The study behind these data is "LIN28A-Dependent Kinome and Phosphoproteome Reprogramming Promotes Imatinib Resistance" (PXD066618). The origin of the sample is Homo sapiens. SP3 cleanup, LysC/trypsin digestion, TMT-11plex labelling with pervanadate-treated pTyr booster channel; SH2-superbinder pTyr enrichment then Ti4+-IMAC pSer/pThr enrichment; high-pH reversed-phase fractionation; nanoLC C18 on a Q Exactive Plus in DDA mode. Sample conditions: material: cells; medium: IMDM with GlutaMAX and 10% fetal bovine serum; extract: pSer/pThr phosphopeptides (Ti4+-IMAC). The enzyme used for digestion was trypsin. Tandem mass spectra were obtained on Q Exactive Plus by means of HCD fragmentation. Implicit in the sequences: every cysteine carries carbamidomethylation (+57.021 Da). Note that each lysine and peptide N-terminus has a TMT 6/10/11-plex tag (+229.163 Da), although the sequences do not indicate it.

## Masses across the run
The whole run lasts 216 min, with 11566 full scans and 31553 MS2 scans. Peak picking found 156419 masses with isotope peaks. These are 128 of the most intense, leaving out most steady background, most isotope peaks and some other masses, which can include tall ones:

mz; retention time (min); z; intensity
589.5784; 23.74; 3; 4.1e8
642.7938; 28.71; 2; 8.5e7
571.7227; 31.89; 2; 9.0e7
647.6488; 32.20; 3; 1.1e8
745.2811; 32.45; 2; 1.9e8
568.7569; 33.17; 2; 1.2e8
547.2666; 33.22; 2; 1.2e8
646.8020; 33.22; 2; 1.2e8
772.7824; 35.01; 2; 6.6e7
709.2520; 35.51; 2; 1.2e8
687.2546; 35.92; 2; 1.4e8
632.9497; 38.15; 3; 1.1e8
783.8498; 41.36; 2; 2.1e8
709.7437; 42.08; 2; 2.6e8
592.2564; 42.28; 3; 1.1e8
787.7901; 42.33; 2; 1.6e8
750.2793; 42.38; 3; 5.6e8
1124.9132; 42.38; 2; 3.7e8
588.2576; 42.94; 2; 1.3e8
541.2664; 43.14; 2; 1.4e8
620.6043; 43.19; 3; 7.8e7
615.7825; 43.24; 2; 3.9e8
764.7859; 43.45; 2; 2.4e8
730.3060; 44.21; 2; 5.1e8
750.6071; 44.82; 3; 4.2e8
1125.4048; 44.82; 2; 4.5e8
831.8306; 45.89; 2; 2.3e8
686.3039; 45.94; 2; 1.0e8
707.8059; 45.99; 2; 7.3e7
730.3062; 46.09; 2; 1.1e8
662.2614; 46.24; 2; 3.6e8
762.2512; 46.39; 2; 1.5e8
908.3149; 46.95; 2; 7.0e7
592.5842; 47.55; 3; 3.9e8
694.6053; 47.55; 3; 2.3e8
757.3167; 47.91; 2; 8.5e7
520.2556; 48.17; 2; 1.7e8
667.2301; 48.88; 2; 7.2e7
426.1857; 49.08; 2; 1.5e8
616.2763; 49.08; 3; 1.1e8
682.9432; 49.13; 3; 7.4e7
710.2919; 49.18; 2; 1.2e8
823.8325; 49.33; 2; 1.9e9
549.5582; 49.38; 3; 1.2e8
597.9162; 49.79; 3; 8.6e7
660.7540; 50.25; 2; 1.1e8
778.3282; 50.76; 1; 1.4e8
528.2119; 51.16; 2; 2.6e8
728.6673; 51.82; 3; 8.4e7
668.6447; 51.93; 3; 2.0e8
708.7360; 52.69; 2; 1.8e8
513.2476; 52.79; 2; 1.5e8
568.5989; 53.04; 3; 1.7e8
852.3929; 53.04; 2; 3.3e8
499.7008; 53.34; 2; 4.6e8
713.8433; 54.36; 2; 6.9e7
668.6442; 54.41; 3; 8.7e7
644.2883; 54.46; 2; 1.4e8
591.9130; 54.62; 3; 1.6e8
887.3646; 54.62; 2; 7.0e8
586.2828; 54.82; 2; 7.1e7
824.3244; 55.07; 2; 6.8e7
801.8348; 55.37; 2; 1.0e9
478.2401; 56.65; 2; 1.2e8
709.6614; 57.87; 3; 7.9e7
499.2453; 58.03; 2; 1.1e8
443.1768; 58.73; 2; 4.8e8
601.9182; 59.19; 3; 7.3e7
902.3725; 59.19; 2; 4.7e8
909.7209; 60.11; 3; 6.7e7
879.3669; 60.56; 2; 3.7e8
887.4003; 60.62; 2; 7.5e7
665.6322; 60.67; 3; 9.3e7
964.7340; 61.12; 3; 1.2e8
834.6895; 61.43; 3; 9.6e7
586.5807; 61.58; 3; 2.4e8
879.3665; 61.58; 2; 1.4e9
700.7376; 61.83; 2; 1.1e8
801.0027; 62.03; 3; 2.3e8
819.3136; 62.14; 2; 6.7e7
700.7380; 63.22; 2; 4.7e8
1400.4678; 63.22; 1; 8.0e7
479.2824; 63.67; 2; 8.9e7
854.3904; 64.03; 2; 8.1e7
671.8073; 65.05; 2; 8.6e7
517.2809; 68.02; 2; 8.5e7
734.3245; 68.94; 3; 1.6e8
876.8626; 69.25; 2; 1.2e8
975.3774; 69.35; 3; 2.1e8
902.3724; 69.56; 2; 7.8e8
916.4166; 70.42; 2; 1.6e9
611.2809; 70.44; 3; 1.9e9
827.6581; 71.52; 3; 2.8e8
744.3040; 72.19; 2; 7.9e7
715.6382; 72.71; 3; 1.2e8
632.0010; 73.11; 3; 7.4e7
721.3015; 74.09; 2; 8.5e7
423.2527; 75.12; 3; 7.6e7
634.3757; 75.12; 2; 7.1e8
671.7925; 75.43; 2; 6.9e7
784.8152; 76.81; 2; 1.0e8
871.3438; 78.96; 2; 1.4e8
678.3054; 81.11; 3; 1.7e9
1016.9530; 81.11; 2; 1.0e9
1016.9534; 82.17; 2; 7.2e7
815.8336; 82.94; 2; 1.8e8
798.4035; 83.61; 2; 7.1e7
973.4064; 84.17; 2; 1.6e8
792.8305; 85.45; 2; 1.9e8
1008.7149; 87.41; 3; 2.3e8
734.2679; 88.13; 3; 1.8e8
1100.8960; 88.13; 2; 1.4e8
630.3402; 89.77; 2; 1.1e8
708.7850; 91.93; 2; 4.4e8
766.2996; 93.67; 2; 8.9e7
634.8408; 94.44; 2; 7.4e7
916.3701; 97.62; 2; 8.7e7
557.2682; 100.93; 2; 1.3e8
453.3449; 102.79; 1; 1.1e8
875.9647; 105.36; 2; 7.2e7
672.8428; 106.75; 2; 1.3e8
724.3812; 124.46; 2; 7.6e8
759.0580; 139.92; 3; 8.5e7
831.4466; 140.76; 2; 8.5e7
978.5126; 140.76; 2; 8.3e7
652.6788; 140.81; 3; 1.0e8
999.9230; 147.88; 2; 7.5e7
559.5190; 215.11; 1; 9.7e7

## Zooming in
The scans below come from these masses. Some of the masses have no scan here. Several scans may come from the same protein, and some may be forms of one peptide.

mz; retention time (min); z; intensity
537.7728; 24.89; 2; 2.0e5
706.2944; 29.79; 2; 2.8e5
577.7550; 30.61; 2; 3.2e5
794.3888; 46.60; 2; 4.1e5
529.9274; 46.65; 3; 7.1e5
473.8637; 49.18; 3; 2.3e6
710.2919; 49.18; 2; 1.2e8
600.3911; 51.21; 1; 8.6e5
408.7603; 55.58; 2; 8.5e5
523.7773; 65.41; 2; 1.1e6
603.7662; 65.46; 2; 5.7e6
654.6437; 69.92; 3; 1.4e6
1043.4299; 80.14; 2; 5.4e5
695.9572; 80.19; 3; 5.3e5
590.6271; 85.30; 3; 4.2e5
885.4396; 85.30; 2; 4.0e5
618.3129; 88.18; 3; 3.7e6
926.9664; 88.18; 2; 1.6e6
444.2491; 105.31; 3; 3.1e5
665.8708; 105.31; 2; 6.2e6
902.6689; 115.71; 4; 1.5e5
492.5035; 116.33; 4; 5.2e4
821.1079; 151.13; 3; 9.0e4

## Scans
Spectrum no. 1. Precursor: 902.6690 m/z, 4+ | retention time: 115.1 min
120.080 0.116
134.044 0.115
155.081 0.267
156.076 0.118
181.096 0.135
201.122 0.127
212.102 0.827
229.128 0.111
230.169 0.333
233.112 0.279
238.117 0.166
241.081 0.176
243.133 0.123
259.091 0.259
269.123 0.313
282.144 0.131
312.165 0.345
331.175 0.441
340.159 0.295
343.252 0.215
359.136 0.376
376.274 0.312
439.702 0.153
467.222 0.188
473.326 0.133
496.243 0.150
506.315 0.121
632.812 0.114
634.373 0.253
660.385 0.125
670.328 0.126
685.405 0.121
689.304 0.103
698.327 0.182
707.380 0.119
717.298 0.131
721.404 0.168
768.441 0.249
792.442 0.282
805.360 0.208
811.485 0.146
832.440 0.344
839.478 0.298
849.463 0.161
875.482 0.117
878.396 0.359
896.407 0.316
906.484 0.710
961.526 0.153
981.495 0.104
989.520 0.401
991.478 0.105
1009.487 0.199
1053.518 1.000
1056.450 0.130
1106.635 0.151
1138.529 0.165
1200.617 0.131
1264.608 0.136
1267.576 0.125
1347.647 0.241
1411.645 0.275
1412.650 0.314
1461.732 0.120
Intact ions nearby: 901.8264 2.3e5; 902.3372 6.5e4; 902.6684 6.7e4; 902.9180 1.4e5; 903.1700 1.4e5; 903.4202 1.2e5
Peak assignments: 134.04 y1; 233.11 y2; 343.25 b1; 506.32 b2; 634.37 b3; 721.40 b4; 792.44 b5; 849.46 b6; 906.48 b7; 1053.52 b8; 1264.61 b11; 1411.65 b12; 832.44 b6-NH3; 989.52 b8-CH4SO; 1200.62 b11-CH4SO; 1347.65 b12-CH4SO; 212.10 internal PGG; 269.12 internal PGGG; 282.14 internal PPS; 340.16 internal PGGGA; 359.14 internal GGM[Oxidation]P; 467.22 internal PPSGGA; 120.08 immonium F; 230.17 whole tag; 1412.65 b12+i
Candidate: LYQSAGGM[Oxidation]PGGM[Oxidation]PGGFPGGGAPPSGGASSGPTIEEVD [0.90]

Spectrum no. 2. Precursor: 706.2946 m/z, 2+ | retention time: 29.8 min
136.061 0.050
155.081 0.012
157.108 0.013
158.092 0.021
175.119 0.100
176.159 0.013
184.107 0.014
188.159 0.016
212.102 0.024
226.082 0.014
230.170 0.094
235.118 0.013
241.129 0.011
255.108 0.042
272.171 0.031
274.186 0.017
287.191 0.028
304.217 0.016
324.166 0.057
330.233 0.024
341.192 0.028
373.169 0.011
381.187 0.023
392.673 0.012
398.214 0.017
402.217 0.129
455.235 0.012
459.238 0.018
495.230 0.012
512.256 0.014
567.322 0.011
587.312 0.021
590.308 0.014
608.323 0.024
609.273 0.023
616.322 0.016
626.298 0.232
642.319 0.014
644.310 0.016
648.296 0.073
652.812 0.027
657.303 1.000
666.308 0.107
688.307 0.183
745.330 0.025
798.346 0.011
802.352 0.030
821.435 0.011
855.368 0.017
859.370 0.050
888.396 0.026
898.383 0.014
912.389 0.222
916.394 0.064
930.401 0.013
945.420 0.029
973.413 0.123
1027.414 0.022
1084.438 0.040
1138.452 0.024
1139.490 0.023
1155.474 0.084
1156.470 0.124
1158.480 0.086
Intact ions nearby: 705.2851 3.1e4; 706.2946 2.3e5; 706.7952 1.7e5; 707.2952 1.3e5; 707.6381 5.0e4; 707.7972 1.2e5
Peak assignments: 175.12 y1; 287.19 b1; 402.22 b2; 459.24 b3; 688.31 b6; 745.33 b7; 802.35 b8; 859.37 b9; 916.39 b10; 973.41 b11; 157.11 y1-H2O; 158.09 y1-NH3; 341.19 y3-H3PO4; 398.21 y4-H3PO4; 455.24 y5-H3PO4; 512.26 y6-H3PO4; 626.30 y8-H3PO4; 798.35 y10-H3PO4; 855.37 y11-H3PO4; 912.39 y12-H3PO4; 1027.41 y13-H3PO4; 898.38 b10-H2O; 1139.49 b13-H3PO4; 888.40 a10; 945.42 a11; 657.30 parent-H3PO4²⁺; 155.08 internal GP; 212.10 internal GGP; 230.17 whole tag
Candidate: GDGGGDGGGGGPS[Phospho]R [0.99]

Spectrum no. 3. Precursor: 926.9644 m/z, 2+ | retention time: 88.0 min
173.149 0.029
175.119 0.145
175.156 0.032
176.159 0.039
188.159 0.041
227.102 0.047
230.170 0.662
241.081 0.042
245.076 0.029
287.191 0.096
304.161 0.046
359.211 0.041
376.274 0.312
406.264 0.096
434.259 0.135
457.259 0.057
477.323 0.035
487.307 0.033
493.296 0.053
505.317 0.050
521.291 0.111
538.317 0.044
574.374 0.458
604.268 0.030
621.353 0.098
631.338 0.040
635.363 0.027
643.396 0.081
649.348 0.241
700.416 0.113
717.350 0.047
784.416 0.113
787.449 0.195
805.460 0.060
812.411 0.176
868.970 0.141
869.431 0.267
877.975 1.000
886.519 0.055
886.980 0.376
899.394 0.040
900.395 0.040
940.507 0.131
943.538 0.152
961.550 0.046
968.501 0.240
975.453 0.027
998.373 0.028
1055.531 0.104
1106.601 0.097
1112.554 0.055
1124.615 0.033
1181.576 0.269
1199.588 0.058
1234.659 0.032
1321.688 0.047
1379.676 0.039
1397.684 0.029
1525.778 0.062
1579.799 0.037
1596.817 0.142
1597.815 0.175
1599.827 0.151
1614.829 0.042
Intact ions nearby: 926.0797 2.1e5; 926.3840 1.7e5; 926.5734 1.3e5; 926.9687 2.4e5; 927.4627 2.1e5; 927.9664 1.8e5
Peak assignments: 376.27 y1; 477.32 y2; 574.37 y3; 287.19 b1; 434.26 b2; 521.29 b3; 649.35 b4; 812.41 b5; 869.43 b6; 968.50 b7; 1055.53 b8; 1112.55 b9; 643.40 y4-H3PO4; 700.42 y5-H3PO4; 787.45 y6-H3PO4; 886.52 y7-H3PO4; 943.54 y8-H3PO4; 1106.60 y9-H3PO4; 1234.66 y10-H3PO4; 1321.69 y11-H3PO4; 631.34 b4-H2O; 1181.58 b10-H3PO4; 1379.68 b12-H3PO4; 406.26 a2; 493.30 a3; 621.35 a4; 784.42 a5; 940.51 a7; 877.98 parent-H3PO4²⁺; 230.17 whole tag
Candidate: GFSQYGVSGS[Phospho]PTK [0.99]

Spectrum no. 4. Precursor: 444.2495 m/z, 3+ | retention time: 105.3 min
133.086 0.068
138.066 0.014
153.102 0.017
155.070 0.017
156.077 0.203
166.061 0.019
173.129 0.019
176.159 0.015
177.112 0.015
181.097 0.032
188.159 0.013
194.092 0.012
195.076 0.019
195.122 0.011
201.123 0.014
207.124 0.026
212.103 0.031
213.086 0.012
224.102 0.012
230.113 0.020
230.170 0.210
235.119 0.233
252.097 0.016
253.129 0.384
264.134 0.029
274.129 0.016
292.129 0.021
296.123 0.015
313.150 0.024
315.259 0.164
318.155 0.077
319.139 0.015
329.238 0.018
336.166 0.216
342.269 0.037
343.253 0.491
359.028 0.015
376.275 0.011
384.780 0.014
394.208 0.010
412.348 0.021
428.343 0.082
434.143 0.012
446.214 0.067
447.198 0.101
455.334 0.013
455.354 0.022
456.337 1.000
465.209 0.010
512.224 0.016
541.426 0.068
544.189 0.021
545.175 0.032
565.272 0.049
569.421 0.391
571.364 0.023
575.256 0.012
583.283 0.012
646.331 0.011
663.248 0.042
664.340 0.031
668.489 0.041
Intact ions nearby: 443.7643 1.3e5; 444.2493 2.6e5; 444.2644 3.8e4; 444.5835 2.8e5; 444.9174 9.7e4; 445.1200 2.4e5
Peak assignments: 156.08 y1; 253.13 y2; 434.14 y3; 663.25 y5; 343.25 b1; 456.34 b2; 569.42 b3; 668.49 b4; 138.07 y1-H2O; 235.12 y2-H2O; 336.17 y3-H3PO4; 544.19 y4-H2O; 545.18 y4-NH3; 565.27 y5-H3PO4; 664.34 y6-H3PO4; 315.26 a1; 428.34 a2; 541.43 a3; 173.13 internal VT-CO; 201.12 internal VT; 212.10 internal TQ-H2O; 230.11 internal TQ; 230.17 whole tag
Candidate: ILIVTQT[Phospho]PH [0.99]

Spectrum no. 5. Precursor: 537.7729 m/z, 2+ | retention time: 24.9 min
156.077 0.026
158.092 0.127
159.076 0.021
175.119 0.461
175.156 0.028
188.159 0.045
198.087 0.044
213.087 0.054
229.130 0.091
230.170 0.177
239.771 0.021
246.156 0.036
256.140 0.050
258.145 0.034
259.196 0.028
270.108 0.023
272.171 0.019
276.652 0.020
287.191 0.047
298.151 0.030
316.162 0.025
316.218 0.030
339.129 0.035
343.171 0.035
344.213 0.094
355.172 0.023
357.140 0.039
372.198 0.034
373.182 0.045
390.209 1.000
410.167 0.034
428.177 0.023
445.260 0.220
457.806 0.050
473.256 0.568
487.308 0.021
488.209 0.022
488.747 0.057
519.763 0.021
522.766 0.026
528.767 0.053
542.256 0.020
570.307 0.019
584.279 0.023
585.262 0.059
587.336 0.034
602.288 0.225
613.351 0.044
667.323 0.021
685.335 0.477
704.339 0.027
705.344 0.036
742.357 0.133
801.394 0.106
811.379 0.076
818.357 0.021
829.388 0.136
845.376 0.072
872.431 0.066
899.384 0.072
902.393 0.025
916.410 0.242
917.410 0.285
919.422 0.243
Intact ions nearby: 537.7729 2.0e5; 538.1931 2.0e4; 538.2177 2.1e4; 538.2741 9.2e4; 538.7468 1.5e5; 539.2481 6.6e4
Peak assignments: 175.12 y1; 246.16 y2; 390.21 y4; 602.29 y6; 287.19 b1; 344.21 b2; 473.26 b3; 570.31 b4; 685.34 b5; 742.36 b6; 829.39 b7; 158.09 y1-NH3; 229.13 y2-NH3; 316.16 y3-NH3; 372.20 y4-H2O; 373.18 y4-NH3; 488.21 y5-NH3; 584.28 y6-H2O; 585.26 y6-NH3; 667.32 b5-H2O; 811.38 b7-H2O; 259.20 a1; 316.22 a2; 445.26 a3; 801.39 a7; 528.77 parent-H2O²⁺; 159.08 internal SA; 213.09 internal PD; 270.11 internal PDG; 357.14 internal PDGS; 428.18 internal PDGSA; 230.17 whole tag
Candidate: GGEPDGSAR [0.99]

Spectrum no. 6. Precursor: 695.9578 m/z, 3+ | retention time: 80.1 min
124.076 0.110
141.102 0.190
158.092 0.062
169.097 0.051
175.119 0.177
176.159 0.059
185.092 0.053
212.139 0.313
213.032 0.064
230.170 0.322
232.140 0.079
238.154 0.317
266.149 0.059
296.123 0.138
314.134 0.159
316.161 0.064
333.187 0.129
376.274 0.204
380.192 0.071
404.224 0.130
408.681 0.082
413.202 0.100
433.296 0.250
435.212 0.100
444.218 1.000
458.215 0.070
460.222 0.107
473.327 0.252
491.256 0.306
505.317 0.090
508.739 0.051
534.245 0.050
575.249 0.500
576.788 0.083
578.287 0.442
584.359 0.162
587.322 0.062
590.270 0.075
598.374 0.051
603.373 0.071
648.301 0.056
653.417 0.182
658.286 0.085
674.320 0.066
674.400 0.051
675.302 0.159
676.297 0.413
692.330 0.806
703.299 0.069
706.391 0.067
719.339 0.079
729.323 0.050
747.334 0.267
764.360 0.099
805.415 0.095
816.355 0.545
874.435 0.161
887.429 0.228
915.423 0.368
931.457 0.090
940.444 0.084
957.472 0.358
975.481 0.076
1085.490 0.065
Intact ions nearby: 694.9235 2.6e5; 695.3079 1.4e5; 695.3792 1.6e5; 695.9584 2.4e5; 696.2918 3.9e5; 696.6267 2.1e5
Peak assignments: 175.12 y1; 232.14 y2; 333.19 y3; 404.22 y4; 491.26 y5; 578.29 y6; 692.33 y7; 805.42 y8; 460.22 b2; 575.25 b3; 676.30 b4; 747.33 b5; 158.09 y1-NH3; 316.16 y3-NH3; 674.32 y7-H2O; 675.30 y7-NH3; 874.44 y9-H3PO4; 975.48 y10-H3PO4; 658.29 b4-H2O; 729.32 b5-H2O; 816.36 b6-H3PO4; 915.42 b7-H3PO4; 648.30 a4; 719.34 a5; 230.17 whole tag
Candidate: DDDTAS[Phospho]VTS[Phospho]LNSSATGR [0.98]

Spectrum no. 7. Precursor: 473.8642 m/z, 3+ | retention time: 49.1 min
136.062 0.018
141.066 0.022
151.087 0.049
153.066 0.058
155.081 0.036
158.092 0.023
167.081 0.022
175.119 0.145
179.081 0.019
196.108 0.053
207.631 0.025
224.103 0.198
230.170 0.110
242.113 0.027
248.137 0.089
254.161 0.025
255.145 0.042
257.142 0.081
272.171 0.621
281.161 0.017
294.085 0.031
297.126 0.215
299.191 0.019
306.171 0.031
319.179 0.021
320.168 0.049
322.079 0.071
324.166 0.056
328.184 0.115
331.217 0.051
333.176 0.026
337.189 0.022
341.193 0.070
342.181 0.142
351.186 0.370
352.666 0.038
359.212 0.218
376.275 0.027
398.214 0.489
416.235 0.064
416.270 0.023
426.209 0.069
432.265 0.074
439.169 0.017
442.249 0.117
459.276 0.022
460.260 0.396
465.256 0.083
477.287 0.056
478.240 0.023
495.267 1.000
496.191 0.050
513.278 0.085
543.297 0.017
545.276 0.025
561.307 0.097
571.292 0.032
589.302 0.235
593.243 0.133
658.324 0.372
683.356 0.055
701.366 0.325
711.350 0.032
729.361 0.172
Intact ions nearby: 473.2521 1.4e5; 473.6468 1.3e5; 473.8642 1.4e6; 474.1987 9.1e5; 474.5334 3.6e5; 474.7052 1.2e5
Peak assignments: 175.12 y1; 272.17 y2; 439.17 y3; 496.19 y4; 593.24 y5; 297.13 y5²⁺; 359.21 b1; 460.26 b2; 589.30 b3; 158.09 y1-NH3; 254.16 y2-H2O; 255.15 y2-NH3; 341.19 y3-H3PO4; 398.21 y4-H3PO4; 495.27 y5-H3PO4; 248.14 y5-H3PO4²⁺; 442.25 b2-H2O; 571.29 b3-H2O; 658.32 b4-H3PO4; 729.36 b5-H3PO4; 331.22 a1; 432.27 a2; 561.31 a3; 155.08 internal PG; 322.08 internal PGS[Phospho]; 230.17 whole tag
Candidate: ETES[Phospho]APGS[Phospho]PR [0.99]

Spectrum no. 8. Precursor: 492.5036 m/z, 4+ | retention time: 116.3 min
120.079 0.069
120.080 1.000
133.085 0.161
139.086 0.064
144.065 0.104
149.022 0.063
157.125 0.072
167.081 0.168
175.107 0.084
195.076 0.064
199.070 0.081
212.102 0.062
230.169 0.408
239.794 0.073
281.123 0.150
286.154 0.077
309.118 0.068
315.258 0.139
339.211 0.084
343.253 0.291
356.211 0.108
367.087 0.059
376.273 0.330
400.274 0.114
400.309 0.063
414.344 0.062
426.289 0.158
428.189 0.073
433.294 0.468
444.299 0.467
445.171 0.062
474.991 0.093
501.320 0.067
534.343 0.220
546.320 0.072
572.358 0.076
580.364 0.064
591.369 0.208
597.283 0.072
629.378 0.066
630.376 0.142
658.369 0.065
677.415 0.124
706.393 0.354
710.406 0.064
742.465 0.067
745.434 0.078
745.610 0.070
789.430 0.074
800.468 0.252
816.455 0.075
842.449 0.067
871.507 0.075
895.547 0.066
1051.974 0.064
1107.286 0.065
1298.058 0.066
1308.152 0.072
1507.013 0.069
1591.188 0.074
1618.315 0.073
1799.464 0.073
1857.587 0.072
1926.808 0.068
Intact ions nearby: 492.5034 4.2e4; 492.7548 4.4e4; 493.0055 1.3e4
Peak assignments: 376.27 y1; 433.29 y2; 534.34 y3; 745.43 y5; 343.25 b1; 444.30 b2; 591.37 b3; 706.39 b4; 630.38 y4-H2O; 426.29 b2-H2O; 789.43 b5-H2O; 315.26 a1; 212.10 internal PN; 120.08 immonium F; 230.17 whole tag
Candidate: LTFDTTFS[Phospho]PNTGK [0.80]; else LTFDTT[Phospho]FSPNTGK [0.15]; else LTFDT[Phospho]TFSPNTGK [0.05]

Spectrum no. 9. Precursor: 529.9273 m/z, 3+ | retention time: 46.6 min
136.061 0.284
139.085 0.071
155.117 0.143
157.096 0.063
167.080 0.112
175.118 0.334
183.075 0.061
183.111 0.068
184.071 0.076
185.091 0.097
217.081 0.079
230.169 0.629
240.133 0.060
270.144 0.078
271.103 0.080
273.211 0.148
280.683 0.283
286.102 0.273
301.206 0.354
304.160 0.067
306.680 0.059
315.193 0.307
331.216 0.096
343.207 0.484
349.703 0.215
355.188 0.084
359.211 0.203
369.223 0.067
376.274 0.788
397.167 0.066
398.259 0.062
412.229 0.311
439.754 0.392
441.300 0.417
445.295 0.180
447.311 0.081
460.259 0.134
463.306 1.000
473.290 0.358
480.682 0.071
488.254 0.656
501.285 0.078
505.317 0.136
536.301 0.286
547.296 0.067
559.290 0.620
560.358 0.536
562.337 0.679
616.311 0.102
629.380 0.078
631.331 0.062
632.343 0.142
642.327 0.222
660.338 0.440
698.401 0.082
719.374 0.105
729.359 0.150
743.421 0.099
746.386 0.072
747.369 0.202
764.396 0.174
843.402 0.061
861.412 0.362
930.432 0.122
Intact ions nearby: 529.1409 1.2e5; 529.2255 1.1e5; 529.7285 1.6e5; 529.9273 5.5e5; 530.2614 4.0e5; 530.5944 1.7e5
Peak assignments: 376.27 y1; 463.31 y2; 560.36 y3; 280.68 y3²⁺; 359.21 b1; 488.25 b2; 559.29 b3; 660.34 b4; 747.37 b5; 861.41 b6; 445.30 y2-H2O; 629.38 y4-H3PO4; 315.19 y4-H3PO4²⁺; 743.42 y5-H3PO4; 642.33 b4-H2O; 729.36 b5-H2O; 843.40 b6-H2O; 930.43 b7-H3PO4; 331.22 a1; 460.26 a2; 632.34 a4; 719.37 a5; 157.10 internal PS-CO; 167.08 internal PS-H2O; 185.09 internal PS; 230.17 whole tag
Candidate: EEATSNS[Phospho]PSK [0.99]

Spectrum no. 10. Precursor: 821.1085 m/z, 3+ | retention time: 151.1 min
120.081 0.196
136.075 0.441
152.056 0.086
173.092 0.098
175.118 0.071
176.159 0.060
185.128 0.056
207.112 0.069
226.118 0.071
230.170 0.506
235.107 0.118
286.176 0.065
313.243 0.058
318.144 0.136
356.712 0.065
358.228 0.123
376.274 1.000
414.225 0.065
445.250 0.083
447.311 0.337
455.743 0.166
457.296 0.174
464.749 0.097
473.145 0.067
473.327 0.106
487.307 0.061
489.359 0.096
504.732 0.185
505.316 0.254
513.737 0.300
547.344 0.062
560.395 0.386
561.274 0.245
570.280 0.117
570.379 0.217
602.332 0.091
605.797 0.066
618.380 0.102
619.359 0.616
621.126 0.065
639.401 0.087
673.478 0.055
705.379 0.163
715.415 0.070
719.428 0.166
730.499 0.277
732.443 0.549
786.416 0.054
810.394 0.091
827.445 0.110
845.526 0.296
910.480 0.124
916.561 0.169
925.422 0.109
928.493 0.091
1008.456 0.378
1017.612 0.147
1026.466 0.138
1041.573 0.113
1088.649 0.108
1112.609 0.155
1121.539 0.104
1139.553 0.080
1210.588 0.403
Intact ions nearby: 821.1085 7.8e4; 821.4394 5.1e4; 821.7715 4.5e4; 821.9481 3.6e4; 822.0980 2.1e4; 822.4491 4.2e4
Peak assignments: 376.27 y1; 505.32 y2; 619.36 y3; 732.44 y4; 845.53 y5; 916.56 y6; 1017.61 y7; 1088.65 y8; 810.39 b5; 925.42 b6; 1026.47 b7; 1139.55 b8; 1210.59 b9; 487.31 y2-H2O; 602.33 y3-NH3; 715.42 y4-NH3; 827.45 b6-H3PO4; 928.49 b7-H3PO4; 1008.46 b7-H2O; 1041.57 b8-H3PO4; 1121.54 b8-H2O; 1112.61 b9-H3PO4; 173.09 internal AT; 185.13 internal LA; 207.11 internal AY-CO; 235.11 internal AY; 286.18 internal TLA; 136.08 immonium Y; 230.17 whole tag
Candidate: TIS[Phospho]AQDTLAYATALLNEK [0.85]; else T[Phospho]ISAQDTLAYATALLNEK [0.15]

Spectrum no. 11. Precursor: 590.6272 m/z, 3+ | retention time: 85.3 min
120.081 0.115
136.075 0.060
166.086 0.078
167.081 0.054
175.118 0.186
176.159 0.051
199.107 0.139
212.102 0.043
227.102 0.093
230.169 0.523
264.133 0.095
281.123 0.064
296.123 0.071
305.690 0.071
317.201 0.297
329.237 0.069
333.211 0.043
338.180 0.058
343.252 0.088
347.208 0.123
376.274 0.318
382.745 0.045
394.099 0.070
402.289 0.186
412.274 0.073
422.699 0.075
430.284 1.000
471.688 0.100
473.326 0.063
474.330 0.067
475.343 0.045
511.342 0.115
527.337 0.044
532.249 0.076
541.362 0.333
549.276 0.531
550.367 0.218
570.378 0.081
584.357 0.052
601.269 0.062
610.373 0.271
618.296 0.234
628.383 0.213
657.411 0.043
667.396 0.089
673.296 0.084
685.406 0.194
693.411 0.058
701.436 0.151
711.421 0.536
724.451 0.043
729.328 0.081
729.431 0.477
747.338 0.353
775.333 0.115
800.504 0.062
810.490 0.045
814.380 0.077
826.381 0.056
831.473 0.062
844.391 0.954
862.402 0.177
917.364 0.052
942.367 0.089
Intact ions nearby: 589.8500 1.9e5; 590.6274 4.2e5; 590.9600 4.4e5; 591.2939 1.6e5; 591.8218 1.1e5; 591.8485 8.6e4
Peak assignments: 175.12 y1; 338.18 y2; 549.28 y4; 942.37 y7; 471.69 y7²⁺; 317.20 b1; 430.28 b2; 527.34 b3; 628.38 b4; 729.43 b5; 532.25 y4-NH3; 618.30 y5-H3PO4; 747.34 y6-H3PO4; 844.39 y7-H3PO4; 422.70 y7-H3PO4²⁺; 412.27 b2-H2O; 610.37 b4-H2O; 711.42 b5-H2O; 810.49 b6-H2O; 402.29 a2; 701.44 a5; 199.11 internal PT; 212.10 internal PN; 227.10 internal PE; 394.10 internal PES[Phospho]; 136.08 immonium Y; 230.17 whole tag
Candidate: SLPTTVPES[Phospho]PNYR [0.99]

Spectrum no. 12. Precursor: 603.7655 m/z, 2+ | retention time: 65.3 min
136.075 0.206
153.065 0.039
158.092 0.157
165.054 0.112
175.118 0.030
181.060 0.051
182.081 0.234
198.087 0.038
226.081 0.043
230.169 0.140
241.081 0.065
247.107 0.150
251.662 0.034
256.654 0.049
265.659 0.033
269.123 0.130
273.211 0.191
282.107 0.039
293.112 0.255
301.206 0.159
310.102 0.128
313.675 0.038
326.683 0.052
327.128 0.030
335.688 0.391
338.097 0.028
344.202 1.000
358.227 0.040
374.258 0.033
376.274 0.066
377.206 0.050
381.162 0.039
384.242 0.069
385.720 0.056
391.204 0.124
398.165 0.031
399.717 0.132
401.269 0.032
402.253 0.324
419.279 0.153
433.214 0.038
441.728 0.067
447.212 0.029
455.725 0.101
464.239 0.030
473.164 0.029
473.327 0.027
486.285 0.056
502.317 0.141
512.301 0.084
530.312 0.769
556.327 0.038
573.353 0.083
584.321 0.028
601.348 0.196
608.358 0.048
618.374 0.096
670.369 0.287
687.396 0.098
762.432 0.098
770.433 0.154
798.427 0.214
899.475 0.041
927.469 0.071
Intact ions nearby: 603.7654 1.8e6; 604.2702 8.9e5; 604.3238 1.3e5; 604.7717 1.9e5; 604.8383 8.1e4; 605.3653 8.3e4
Peak assignments: 182.08 y1; 301.21 b1; 402.25 b2; 530.31 b3; 601.35 b4; 293.11 y2-H2O; 384.24 b2-H2O; 512.30 b3-H2O; 584.32 b4-NH3; 670.37 b5-H3PO4; 798.43 b6-H3PO4; 927.47 b7-H3PO4; 273.21 a1; 374.26 a2; 502.32 a3; 573.35 a4; 136.08 immonium Y; 230.17 whole tag
Candidate: ATQAS[Phospho]QEY [0.95]

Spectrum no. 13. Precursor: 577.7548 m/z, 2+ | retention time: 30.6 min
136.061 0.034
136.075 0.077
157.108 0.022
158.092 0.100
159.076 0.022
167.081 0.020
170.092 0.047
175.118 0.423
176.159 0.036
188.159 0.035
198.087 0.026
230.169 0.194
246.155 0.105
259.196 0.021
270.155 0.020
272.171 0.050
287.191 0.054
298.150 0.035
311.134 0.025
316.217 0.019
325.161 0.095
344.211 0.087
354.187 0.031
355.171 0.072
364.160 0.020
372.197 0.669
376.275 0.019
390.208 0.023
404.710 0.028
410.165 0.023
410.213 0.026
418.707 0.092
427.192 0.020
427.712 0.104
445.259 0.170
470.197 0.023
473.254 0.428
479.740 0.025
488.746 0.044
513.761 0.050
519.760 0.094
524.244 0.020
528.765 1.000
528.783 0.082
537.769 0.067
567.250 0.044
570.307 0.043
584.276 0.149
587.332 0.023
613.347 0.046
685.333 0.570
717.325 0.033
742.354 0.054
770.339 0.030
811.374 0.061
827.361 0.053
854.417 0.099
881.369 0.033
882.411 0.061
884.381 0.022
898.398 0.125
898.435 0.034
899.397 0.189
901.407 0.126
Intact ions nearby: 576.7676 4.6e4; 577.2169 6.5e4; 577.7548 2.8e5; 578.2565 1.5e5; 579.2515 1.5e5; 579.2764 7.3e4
Relative to scan 5, the neutral mass is about 79.96 Da heavier. Shared peaks include that scan's b1, b2, b3, b4, b5, b6, y1 and y2.
Peak assignments: 175.12 y1; 246.16 y2; 287.19 b1; 344.21 b2; 473.25 b3; 570.31 b4; 685.33 b5; 742.35 b6; 157.11 y1-H2O; 158.09 y1-NH3; 372.20 y4-H3PO4; 584.28 y6-H3PO4; 770.34 y8-H3PO4; 811.37 b7-H3PO4; 882.41 b8-H3PO4; 259.20 a1; 316.22 a2; 445.26 a3; 528.77 parent-H3PO4²⁺; 230.17 whole tag
Candidate: GGEPDGS[Phospho]AR [0.99]

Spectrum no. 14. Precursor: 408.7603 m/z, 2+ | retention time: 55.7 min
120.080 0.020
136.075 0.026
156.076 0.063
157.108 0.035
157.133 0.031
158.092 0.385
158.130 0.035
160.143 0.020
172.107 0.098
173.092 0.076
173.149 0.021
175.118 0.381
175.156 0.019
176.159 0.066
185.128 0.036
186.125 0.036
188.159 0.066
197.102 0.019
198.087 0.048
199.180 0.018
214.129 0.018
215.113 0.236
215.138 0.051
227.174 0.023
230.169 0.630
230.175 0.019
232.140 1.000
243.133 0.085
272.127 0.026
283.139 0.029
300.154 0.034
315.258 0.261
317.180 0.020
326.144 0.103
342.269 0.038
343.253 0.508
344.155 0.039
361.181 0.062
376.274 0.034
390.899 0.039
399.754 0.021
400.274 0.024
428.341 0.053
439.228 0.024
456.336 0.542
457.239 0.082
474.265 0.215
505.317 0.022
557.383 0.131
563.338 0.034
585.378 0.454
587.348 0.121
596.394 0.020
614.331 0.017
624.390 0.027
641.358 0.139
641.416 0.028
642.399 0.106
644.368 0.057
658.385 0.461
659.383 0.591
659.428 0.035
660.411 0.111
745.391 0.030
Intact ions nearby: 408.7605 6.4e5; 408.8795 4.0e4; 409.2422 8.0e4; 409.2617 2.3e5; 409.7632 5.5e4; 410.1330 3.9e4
Peak assignments: nothing assigned
Candidate: not identified

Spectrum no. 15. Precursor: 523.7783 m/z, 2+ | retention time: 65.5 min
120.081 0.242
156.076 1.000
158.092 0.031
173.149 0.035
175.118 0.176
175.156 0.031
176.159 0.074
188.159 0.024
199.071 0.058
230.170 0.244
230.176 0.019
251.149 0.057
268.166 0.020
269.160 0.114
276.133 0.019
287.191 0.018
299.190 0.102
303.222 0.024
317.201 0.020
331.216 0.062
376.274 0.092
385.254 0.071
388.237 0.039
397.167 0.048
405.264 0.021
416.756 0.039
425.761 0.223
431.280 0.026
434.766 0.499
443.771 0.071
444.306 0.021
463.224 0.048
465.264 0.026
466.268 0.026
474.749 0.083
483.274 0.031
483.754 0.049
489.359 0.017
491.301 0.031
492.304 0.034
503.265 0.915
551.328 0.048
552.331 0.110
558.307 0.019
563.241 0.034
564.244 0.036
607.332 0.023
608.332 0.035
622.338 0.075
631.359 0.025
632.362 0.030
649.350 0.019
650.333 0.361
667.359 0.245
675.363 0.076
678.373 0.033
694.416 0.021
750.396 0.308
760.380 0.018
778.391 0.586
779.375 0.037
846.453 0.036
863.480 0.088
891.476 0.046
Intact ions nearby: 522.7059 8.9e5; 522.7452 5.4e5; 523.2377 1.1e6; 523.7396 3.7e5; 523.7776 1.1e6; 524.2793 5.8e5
Peak assignments: 156.08 y1; 269.16 y2; 331.22 b1; 388.24 b2; 503.27 b3; 650.33 b4; 778.39 b5; 891.48 b6; 251.15 y2-H2O; 760.38 b5-H2O; 303.22 a1; 622.34 a4; 750.40 a5; 863.48 a6; 276.13 internal FQ; 120.08 immonium F; 230.17 whole tag
Candidate: TGDFQLH [0.98]

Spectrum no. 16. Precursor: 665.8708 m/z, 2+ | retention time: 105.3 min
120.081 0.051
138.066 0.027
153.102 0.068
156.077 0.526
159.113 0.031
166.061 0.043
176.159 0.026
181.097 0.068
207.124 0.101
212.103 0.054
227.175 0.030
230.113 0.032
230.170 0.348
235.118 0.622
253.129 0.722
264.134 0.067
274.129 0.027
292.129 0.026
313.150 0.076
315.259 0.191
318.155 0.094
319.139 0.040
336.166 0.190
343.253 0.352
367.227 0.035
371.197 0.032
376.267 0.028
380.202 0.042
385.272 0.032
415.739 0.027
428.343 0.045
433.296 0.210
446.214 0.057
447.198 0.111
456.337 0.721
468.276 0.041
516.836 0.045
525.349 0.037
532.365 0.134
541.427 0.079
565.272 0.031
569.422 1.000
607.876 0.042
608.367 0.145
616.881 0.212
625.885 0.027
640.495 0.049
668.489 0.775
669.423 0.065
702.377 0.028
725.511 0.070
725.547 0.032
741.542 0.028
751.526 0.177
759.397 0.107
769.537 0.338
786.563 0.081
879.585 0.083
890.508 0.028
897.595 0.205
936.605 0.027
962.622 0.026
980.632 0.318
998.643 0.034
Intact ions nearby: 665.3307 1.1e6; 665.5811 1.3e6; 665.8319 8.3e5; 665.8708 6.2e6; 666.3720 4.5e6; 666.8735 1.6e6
Same neutral mass as scan 4, in a different charge state and at about the same time. Recurring here: scan 4's b1, b2, b3, b4, y1 and y2.
Peak assignments: 156.08 y1; 253.13 y2; 343.25 b1; 456.34 b2; 569.42 b3; 668.49 b4; 769.54 b5; 897.60 b6; 138.07 y1-H2O; 235.12 y2-H2O; 336.17 y3-H3PO4; 565.27 y5-H3PO4; 890.51 y8-H3PO4; 751.53 b5-H2O; 879.59 b6-H2O; 980.63 b7-H3PO4; 315.26 a1; 428.34 a2; 541.43 a3; 640.50 a4; 741.54 a5; 616.88 parent-H3PO4²⁺; 212.10 internal TQ-H2O; 227.18 internal LI; 230.11 internal TQ; 230.17 whole tag
Candidate: ILIVTQT[Phospho]PH [0.99]

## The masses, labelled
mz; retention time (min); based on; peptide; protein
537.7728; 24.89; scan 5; GGEPDGSAR; LARP1
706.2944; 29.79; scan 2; GDGGGDGGGGGPS[Phospho]R; USP24
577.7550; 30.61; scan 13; GGEPDGS[Phospho]AR; LARP1
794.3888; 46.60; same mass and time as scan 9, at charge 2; EEATSNS[Phospho]PSK; TAF1 (or a close relative)
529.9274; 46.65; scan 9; EEATSNS[Phospho]PSK; TAF1 (or a close relative)
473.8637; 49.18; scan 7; ETES[Phospho]APGS[Phospho]PR; LARP1
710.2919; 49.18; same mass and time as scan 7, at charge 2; ETES[Phospho]APGS[Phospho]PR; LARP1
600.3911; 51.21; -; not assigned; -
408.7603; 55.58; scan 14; not assigned; -
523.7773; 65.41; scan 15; TGDFQLH; VDAC2
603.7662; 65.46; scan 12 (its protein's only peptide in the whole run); ATQAS[Phospho]QEY; H2AX (rests on one peptide)
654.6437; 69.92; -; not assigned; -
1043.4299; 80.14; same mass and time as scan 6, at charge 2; DDDTAS[Phospho]VTS[Phospho]LNSSATGR; TAF1
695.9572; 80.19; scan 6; DDDTAS[Phospho]VTS[Phospho]LNSSATGR; TAF1
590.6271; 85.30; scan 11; SLPTTVPES[Phospho]PNYR; LARP1
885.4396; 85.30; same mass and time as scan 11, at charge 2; SLPTTVPES[Phospho]PNYR; LARP1
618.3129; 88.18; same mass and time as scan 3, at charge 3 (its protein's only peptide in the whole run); GFSQYGVSGS[Phospho]PTK; MIOS (rests on one peptide)
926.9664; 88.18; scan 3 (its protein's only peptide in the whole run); GFSQYGVSGS[Phospho]PTK; MIOS (rests on one peptide)
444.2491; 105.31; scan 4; ILIVTQT[Phospho]PH; LARP1
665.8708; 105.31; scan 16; ILIVTQT[Phospho]PH; LARP1
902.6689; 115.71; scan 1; LYQSAGGM[Oxidation]PGGM[Oxidation]PGGFPGGGAPPSGGASSGPTIEEVD; HSPA8
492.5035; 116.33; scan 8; LTFDTTFS[Phospho]PNTGK (site uncertain); VDAC2
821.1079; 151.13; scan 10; TIS[Phospho]AQDTLAYATALLNEK (site uncertain); USP24

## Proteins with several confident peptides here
- Scans 2 and 10: 2 peptides of Ubiquitin carboxyl-terminal hydrolase 24 (USP24, Q9UPU5). These scans cover residues 72-85 and 2559-2576 of its 2620 residues.
- Scans 4, 5, 7, 11, 13 and 16: 4 peptides of La-related protein 1 (LARP1, Q6PKG0). These scans cover residues 46-54, 514-523, 643-651 and 766-778 of its 1096 residues.
- Scans 6 and 9: 2 peptides of Transcription initiation factor TFIID subunit 1 (TAF1, P21675). These scans cover residues 539-548 and 1168-1184 of its 1893 residues. 1 of the peptides could also come from a close relative.
- Scans 8 and 15: 2 peptides of Non-selective voltage-gated ion channel VDAC2 (VDAC2, P45880). These scans cover residues 108-120 and 186-192 of its 294 residues.